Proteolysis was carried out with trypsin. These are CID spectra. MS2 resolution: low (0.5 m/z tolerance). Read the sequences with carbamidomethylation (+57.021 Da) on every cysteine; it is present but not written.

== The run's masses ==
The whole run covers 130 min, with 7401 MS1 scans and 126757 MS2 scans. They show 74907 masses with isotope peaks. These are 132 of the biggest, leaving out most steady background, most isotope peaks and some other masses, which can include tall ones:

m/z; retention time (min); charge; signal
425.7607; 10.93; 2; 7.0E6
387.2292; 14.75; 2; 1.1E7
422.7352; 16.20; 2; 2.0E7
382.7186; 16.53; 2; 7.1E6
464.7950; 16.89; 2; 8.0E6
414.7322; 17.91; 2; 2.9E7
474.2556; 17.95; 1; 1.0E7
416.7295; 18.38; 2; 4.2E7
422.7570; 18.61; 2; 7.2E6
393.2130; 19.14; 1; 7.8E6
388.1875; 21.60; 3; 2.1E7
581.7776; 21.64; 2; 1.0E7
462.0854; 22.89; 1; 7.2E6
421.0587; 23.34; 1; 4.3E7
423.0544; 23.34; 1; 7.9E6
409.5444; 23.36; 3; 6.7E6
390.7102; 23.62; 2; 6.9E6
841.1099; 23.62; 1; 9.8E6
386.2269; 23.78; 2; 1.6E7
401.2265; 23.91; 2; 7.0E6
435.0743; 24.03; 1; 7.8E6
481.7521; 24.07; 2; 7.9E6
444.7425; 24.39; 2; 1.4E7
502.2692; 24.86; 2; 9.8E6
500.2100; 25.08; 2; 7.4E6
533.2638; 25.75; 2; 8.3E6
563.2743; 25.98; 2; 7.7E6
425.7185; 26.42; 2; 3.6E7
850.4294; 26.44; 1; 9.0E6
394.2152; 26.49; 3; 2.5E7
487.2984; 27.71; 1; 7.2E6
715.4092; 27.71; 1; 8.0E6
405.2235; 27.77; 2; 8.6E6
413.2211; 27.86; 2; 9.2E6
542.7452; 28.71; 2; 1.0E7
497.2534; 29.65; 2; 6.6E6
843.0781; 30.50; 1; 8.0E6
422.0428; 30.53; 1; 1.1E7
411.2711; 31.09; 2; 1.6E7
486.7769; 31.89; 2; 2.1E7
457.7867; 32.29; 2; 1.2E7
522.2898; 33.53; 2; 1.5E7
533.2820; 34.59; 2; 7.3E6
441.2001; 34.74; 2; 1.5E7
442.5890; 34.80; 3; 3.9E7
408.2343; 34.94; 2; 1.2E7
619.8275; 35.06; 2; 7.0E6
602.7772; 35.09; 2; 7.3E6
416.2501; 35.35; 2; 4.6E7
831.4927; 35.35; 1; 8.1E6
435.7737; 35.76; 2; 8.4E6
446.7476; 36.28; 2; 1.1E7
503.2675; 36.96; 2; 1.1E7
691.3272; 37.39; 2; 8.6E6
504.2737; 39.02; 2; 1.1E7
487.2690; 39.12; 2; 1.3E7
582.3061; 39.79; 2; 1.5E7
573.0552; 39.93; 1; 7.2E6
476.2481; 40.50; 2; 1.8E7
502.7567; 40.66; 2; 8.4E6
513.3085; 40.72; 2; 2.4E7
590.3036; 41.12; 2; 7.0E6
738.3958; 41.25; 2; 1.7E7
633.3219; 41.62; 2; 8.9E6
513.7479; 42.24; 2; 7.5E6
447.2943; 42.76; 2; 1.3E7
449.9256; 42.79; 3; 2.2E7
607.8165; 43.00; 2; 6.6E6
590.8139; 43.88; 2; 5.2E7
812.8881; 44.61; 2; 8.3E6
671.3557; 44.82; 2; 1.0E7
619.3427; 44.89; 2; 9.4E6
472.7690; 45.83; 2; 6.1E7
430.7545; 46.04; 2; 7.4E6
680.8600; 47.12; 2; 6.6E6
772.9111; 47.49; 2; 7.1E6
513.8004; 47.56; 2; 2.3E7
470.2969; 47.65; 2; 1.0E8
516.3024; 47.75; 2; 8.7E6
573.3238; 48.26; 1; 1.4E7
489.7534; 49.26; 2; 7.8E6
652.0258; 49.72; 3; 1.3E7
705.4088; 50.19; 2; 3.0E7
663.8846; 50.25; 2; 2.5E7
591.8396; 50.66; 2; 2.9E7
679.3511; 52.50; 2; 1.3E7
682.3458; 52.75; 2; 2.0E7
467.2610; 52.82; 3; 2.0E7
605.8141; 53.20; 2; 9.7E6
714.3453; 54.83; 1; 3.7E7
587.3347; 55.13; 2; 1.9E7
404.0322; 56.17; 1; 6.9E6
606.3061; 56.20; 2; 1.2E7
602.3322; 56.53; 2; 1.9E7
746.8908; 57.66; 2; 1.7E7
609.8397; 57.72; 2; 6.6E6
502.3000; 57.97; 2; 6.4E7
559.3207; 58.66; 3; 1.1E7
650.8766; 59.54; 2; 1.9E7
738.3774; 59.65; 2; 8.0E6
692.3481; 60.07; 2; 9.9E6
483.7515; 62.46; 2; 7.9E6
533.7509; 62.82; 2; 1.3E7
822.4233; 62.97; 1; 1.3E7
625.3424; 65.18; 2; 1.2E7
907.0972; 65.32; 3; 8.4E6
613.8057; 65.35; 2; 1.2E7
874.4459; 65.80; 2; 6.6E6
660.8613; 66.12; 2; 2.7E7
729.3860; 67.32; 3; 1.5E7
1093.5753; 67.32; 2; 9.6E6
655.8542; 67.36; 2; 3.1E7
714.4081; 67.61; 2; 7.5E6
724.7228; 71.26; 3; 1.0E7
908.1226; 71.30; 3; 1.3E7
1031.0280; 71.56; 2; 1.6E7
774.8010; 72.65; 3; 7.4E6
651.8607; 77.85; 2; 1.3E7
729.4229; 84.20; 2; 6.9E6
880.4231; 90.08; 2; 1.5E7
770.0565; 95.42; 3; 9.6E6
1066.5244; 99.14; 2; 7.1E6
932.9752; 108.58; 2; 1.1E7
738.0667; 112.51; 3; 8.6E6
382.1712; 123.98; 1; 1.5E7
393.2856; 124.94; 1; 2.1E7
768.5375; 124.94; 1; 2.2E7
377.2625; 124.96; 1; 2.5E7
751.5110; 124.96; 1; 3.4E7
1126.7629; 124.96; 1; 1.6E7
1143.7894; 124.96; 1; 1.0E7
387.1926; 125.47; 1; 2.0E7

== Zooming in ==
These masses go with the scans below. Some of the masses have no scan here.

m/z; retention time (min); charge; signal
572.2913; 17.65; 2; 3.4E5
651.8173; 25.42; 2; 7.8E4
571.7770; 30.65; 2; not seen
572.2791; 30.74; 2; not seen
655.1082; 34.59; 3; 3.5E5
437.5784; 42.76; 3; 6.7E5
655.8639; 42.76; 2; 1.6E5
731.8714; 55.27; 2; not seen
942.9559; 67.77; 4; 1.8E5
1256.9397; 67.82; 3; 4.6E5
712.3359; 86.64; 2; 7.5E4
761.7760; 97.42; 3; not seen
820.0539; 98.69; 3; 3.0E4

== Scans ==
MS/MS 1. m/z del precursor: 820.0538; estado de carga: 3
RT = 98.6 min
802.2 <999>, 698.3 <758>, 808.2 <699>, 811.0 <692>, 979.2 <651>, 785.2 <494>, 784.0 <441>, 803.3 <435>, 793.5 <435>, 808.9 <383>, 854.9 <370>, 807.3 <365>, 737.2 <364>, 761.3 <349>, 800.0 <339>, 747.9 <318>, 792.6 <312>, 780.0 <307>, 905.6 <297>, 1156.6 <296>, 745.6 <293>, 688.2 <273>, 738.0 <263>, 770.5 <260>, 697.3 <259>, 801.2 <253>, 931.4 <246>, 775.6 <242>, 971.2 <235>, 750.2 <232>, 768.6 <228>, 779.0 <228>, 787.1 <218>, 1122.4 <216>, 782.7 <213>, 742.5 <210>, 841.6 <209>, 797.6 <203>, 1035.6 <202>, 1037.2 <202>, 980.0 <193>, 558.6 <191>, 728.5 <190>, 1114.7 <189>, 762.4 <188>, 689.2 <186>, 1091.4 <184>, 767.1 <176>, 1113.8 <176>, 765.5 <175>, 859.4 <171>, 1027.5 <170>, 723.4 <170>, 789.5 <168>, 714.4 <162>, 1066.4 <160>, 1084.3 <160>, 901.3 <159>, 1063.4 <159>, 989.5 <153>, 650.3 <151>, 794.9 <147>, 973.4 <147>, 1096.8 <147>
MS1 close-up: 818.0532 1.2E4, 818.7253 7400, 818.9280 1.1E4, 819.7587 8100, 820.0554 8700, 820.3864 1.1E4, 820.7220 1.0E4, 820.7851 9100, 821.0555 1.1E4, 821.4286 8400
Peptide candidates:
  DVSSLFTDVVNCM(+15.99)QTENLELK (strong)
Fragment matches:
m/z 698.3: y11++
m/z 745.6: y6
m/z 747.9: y12++
m/z 797.6: y13++
m/z 807.3: b14++
m/z 854.9: y14++
m/z 905.6: y15++
m/z 979.2: y16++ or b17++
m/z 1035.6: y17++ or b18++
m/z 1156.6: b20++

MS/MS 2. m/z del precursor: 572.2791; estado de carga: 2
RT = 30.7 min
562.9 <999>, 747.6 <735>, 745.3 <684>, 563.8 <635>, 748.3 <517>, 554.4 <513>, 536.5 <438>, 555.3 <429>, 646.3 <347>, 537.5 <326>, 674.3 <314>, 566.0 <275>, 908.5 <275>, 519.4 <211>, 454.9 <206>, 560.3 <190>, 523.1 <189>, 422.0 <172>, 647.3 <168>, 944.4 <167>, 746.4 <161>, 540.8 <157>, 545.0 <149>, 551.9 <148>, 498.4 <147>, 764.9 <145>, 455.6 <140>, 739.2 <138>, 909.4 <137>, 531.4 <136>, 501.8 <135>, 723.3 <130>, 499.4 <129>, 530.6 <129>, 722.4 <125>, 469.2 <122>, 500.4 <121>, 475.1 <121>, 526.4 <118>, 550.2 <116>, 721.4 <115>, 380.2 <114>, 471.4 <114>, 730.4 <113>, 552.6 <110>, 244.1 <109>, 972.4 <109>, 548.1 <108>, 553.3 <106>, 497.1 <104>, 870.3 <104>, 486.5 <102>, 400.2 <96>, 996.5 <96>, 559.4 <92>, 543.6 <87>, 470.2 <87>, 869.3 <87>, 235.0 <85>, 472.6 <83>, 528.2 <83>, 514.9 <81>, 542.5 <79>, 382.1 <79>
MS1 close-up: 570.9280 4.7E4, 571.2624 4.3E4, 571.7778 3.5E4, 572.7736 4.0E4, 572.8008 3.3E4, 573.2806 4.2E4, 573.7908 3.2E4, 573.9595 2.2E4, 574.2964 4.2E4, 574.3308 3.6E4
Peptide candidates:
  FSYVDQAGQK via the M+1 peak (very strong)
Fragment matches:
m/z 235.0: b2
m/z 380.2: b3-H2O
m/z 454.9: y8++
m/z 469.2: a4
m/z 497.1: b4
m/z 498.4: y9++
m/z 531.4: y5
m/z 562.9: prec-H2O++
m/z 646.3: y6
m/z 647.3: y6 13C
m/z 723.3: b6-NH3
m/z 745.3: y7
m/z 746.4: y7 13C
m/z 908.5: y8
m/z 909.4: y8 13C
m/z 996.5: b9

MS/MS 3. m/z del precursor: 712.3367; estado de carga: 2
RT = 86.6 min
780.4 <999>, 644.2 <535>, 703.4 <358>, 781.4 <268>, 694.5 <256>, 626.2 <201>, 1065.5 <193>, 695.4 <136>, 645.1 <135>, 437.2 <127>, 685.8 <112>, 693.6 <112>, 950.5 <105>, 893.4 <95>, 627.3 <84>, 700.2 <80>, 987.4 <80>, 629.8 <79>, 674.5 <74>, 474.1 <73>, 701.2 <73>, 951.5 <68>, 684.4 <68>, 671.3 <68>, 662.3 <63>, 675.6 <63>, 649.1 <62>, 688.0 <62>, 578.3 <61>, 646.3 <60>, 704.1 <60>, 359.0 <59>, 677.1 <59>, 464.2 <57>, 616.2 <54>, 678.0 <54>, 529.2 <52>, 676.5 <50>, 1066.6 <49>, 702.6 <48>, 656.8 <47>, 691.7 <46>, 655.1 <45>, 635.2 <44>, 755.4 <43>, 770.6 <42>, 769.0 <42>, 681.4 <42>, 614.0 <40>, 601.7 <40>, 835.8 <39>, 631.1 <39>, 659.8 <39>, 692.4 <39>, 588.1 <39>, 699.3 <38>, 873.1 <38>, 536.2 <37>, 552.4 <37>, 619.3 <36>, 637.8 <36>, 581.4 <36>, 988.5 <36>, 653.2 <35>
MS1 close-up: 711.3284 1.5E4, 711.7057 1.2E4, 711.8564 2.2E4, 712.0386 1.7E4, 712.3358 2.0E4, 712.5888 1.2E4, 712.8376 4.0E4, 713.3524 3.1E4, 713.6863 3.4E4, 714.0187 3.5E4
Peptide candidates:
  DGWDGLPFVFDR (strong)
Fragment matches:
m/z 359.0: b3
m/z 437.2: y3
m/z 474.1: b4
m/z 536.2: y4
m/z 626.2: b6-H2O or y10++
m/z 644.2: b6
m/z 645.1: b6 13C
m/z 703.4: prec-H2O++
m/z 780.4: y6
m/z 781.4: y6 13C
m/z 893.4: y7
m/z 950.5: y8
m/z 951.5: y8 13C
m/z 987.4: b9
m/z 988.5: b9 13C
m/z 1065.5: y9
m/z 1066.6: y9 13C

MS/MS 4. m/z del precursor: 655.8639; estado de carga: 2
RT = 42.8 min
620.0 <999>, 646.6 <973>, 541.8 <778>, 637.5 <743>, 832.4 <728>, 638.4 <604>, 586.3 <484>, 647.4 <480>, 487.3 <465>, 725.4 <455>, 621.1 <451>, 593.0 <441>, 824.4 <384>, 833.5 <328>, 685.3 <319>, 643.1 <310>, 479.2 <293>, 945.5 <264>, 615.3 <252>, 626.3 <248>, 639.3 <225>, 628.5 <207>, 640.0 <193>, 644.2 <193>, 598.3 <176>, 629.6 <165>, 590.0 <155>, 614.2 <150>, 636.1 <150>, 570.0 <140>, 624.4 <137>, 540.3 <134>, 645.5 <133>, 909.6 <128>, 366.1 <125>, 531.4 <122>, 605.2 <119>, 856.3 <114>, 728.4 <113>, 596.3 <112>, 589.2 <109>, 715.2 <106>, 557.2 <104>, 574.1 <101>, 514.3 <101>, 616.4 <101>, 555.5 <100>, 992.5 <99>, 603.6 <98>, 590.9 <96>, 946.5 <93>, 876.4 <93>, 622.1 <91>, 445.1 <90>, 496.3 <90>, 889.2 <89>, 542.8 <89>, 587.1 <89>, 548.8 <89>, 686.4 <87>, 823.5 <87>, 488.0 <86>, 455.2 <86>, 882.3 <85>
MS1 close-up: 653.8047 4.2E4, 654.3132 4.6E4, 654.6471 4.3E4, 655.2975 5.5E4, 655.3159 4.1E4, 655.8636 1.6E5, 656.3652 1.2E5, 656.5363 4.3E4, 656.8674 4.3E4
Peptide candidates:
  VEHLFVVPGSAR (very strong)
Fragment matches:
m/z 366.1: b3
m/z 479.2: b4
m/z 487.3: y5
m/z 541.8: y10++
m/z 586.3: y6
m/z 587.1: y6 13C
m/z 598.3: a5
m/z 626.3: b5
m/z 646.6: prec-H2O++
m/z 685.3: y7
m/z 686.4: y7 13C
m/z 725.4: b6
m/z 824.4: b7
m/z 832.4: y8
m/z 833.5: y8 13C
m/z 945.5: y9
m/z 946.5: y9 13C

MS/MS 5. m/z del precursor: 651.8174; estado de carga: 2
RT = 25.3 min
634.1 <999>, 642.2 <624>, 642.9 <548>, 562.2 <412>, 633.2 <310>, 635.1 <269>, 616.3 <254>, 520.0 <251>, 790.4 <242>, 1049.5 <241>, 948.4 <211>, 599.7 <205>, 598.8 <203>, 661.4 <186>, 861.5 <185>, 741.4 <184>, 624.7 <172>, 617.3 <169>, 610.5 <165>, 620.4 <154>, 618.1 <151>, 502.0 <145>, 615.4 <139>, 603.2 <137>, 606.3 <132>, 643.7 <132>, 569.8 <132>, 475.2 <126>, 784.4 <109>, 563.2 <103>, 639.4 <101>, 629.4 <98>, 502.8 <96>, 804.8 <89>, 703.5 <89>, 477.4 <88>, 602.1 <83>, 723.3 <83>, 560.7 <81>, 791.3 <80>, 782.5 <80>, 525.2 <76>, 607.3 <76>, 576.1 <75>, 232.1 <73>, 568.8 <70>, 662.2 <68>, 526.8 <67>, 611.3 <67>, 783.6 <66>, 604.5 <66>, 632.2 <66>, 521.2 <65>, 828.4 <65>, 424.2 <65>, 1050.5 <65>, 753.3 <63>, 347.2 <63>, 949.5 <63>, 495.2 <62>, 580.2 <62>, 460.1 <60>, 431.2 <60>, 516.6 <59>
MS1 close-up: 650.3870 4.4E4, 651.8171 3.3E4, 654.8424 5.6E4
Peptide candidates:
  GPVTSAEVSQDGR (very strong)
Fragment matches:
m/z 232.1: y2
m/z 347.2: y3
m/z 424.2: b5-H2O
m/z 431.2: y8++
m/z 475.2: y4
m/z 495.2: b6-H2O
m/z 525.2: y10++
m/z 562.2: y5
m/z 563.2: y5 13C
m/z 661.4: y6
m/z 723.3: b8-H2O
m/z 741.4: b8
m/z 790.4: y7
m/z 791.3: y7 13C
m/z 828.4: b9
m/z 861.5: y8
m/z 948.4: y9
m/z 949.5: y9 13C
m/z 1049.5: y10
m/z 1050.5: y10 13C

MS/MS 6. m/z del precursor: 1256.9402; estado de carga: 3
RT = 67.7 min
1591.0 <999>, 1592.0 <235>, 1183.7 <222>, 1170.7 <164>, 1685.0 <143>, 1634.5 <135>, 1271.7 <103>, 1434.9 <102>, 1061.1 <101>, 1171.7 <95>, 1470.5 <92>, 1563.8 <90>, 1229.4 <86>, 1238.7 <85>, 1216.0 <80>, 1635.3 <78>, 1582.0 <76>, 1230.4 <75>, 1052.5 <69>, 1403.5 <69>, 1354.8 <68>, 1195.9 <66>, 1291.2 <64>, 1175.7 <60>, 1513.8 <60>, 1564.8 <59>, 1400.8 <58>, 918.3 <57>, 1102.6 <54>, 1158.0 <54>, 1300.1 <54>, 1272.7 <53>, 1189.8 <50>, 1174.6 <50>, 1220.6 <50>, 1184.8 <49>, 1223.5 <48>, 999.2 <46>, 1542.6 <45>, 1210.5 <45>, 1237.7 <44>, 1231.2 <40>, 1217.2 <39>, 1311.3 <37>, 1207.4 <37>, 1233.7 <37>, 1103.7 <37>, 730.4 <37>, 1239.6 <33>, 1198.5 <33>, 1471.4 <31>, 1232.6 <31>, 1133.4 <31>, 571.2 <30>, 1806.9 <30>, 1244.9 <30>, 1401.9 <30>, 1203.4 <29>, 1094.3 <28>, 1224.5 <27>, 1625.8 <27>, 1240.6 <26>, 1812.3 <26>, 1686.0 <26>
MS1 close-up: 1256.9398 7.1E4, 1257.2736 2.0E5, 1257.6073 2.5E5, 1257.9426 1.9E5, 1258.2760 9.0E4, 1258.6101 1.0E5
Peptide candidates:
  IASETSPGSACSVGVYVHCGSVYETPETLGATQLLK (very strong)
Fragment matches:
m/z 571.2: b6-H2O
m/z 730.4: y7
m/z 1052.5: y19++
m/z 1061.1: y30+++
m/z 1170.7: y11
m/z 1171.7: y11 13C
m/z 1183.7: y21++
m/z 1229.4: b13-H2O
m/z 1230.4: b13-H2O 13C
m/z 1271.7: y12
m/z 1272.7: y12 13C
m/z 1300.1: b25++
m/z 1311.3: y24++
m/z 1354.8: y25++
m/z 1400.8: y13
m/z 1401.9: y13 13C
m/z 1434.9: y26++
m/z 1470.5: y27++
m/z 1513.8: y28++
m/z 1563.8: y14
m/z 1564.8: y14 13C
m/z 1591.0: y30++
m/z 1634.5: y31++
m/z 1685.0: y32++
m/z 1806.9: y17

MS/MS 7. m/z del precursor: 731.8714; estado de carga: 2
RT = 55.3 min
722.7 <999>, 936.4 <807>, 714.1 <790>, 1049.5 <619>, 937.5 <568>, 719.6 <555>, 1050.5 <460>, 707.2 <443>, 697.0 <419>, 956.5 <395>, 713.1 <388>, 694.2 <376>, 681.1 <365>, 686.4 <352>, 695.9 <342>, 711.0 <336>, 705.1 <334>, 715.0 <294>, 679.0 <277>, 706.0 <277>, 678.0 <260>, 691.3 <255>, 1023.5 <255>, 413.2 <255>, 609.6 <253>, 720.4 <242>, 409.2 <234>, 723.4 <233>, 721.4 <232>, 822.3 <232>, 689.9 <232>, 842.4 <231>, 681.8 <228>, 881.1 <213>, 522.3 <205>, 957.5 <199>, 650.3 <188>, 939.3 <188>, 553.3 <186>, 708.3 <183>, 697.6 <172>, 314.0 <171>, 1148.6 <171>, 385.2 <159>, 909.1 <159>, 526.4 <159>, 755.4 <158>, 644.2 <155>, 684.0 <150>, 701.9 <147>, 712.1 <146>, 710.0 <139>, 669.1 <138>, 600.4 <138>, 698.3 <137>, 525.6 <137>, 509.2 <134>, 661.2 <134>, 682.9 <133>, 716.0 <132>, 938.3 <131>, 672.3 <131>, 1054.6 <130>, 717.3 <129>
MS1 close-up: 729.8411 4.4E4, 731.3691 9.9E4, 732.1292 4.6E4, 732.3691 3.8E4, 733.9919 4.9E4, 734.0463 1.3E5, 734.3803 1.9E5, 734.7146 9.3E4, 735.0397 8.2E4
Peptide candidates:
  TPDVINDGQLSFR via the M+1 peak (very strong)
Fragment matches:
m/z 314.0: b3
m/z 385.2: a4
m/z 409.2: y3
m/z 413.2: b4
m/z 522.3: y4
m/z 525.6: y9++
m/z 526.4: b5
m/z 650.3: y5
m/z 681.1: y12++
m/z 707.2: y6
m/z 708.3: y6 13C
m/z 722.7: prec-H2O++
m/z 755.4: b7
m/z 822.3: y7
m/z 936.4: y8
m/z 937.5: y8 13C
m/z 1049.5: y9
m/z 1050.5: y9 13C
m/z 1148.6: y10

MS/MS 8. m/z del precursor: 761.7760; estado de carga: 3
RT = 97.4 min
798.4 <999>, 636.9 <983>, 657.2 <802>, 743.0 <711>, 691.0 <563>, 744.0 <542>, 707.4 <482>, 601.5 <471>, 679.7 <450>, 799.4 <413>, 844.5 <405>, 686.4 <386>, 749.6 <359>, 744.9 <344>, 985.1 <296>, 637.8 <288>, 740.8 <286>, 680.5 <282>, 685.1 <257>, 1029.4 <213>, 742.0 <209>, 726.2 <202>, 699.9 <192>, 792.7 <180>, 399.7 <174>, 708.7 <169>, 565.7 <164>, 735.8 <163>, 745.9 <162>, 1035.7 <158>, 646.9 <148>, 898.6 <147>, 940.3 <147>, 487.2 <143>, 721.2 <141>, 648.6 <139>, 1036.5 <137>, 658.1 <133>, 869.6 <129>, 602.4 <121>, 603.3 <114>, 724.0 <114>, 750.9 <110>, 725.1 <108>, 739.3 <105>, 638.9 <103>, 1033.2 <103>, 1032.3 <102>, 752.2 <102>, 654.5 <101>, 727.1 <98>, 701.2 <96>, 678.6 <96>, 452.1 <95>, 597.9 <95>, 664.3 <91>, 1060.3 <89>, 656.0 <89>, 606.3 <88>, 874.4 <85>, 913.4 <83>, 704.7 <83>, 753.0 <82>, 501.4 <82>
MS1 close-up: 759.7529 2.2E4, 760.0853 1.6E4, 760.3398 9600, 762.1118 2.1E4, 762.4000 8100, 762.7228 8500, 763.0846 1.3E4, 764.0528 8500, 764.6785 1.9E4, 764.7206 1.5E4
Peptide candidates:
  LVPPPLLWVVVEAAPDVPATAK via the M+1 peak (moderate)
Fragment matches:
m/z 487.2: y5
m/z 707.4: b13++
m/z 743.0: b14++
m/z 798.4: y8
m/z 799.4: y8 13C
m/z 869.6: y9
m/z 898.6: b17++ or b8-H2O
m/z 1033.2: b20++
m/z 1035.7: y20++

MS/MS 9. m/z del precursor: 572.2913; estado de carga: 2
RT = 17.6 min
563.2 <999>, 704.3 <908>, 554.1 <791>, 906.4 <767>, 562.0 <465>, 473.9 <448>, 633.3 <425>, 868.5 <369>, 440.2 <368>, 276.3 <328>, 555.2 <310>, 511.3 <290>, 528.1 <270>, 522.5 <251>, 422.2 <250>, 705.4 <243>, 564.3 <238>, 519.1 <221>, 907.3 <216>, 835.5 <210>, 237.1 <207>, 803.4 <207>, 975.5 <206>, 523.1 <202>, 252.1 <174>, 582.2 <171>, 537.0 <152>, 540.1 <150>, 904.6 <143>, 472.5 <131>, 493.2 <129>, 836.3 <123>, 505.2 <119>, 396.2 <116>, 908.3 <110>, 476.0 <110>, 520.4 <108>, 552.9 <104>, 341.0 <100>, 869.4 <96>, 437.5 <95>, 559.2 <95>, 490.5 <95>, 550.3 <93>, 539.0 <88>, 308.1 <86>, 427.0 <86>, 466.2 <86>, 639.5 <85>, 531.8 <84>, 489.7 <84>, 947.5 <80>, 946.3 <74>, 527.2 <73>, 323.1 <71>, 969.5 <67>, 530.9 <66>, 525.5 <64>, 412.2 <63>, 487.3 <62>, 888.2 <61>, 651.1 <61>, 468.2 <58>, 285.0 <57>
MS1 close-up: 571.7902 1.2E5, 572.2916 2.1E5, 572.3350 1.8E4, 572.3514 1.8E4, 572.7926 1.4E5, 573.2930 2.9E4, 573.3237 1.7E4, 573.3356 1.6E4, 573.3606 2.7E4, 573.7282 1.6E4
Peptide candidates:
  APATVAAGGGDTR (very strong)
Fragment matches:
m/z 276.3: y2
m/z 323.1: b4-H2O
m/z 341.0: b4
m/z 412.2: a5
m/z 422.2: b5-H2O
m/z 440.2: b5
m/z 487.3: y5-H2O
m/z 493.2: b6-H2O
m/z 505.2: y5
m/z 511.3: b6
m/z 537.0: y12++
m/z 563.2: prec-H2O++
m/z 582.2: b7
m/z 633.3: y7
m/z 639.5: b8
m/z 704.3: y8
m/z 705.4: y8 13C
m/z 803.4: y9
m/z 868.5: b11
m/z 869.4: b11 13C
m/z 904.6: y10
m/z 969.5: b12
m/z 975.5: y11

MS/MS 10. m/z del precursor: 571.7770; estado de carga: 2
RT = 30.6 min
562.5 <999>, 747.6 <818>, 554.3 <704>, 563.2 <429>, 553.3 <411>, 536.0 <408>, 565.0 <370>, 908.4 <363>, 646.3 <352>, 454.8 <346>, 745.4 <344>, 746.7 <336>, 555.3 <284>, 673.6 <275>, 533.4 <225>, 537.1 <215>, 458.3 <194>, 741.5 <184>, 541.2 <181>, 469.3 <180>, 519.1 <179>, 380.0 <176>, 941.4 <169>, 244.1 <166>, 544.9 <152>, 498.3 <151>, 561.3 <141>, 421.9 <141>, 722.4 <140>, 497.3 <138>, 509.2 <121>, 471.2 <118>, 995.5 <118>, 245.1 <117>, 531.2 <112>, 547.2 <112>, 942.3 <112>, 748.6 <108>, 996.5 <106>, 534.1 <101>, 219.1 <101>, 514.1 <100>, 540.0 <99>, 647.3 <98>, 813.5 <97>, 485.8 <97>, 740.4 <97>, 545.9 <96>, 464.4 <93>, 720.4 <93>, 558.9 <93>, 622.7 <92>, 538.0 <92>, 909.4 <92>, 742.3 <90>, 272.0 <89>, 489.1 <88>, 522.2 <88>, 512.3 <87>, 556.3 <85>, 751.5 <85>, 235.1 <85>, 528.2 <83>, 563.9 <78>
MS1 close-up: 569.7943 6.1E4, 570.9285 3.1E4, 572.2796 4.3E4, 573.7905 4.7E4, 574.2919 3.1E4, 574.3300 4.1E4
Peptide candidates:
  FSYVDQAGQK (very strong)
Fragment matches:
m/z 235.1: b2
m/z 380.0: b3-H2O
m/z 454.8: y8++
m/z 469.3: a4
m/z 497.3: b4
m/z 498.3: y9++
m/z 531.2: y5
m/z 562.5: prec-H2O++
m/z 646.3: y6
m/z 647.3: y6 13C
m/z 722.4: b6-H2O
m/z 740.4: b6
m/z 745.4: y7
m/z 908.4: y8
m/z 909.4: y8 13C
m/z 995.5: y9

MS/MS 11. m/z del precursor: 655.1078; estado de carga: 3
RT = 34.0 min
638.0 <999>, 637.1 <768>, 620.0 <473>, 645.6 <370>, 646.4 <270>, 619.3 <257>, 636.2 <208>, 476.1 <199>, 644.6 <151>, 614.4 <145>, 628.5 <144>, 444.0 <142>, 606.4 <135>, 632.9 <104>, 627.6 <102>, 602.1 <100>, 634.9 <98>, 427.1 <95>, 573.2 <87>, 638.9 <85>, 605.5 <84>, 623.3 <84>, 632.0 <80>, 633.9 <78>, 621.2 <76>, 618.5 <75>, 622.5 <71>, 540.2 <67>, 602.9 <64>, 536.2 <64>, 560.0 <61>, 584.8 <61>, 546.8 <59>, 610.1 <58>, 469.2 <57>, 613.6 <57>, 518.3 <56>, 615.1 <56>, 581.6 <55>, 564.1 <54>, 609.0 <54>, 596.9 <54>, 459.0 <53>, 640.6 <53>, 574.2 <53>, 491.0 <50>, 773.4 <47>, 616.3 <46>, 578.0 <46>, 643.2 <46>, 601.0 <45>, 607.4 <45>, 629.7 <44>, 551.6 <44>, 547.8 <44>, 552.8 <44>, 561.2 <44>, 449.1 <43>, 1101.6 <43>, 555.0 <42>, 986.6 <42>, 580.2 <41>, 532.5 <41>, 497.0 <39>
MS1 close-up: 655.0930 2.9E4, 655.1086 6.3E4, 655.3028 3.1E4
Peptide candidates: no confident match

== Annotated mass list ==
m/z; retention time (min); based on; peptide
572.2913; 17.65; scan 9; APATVAAGGGDTR
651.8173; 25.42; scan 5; GPVTSAEVSQDGR
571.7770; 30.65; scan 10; FSYVDQAGQK
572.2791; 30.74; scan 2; FSYVDQAGQK via the M+1 peak
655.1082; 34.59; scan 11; unlabelled
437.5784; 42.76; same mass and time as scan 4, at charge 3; VEHLFVVPGSAR
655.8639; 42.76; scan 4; VEHLFVVPGSAR
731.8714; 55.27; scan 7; TPDVINDGQLSFR via the M+1 peak
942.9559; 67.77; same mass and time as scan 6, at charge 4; IASETSPGSACSVGVYVHCGSVYETPETLGATQLLK
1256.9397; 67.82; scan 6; IASETSPGSACSVGVYVHCGSVYETPETLGATQLLK
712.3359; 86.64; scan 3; DGWDGLPFVFDR
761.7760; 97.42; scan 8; LVPPPLLWVVVEAAPDVPATAK via the M+1 peak (uncertain)
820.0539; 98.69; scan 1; DVSSLFTDVVNCM(+15.99)QTENLELK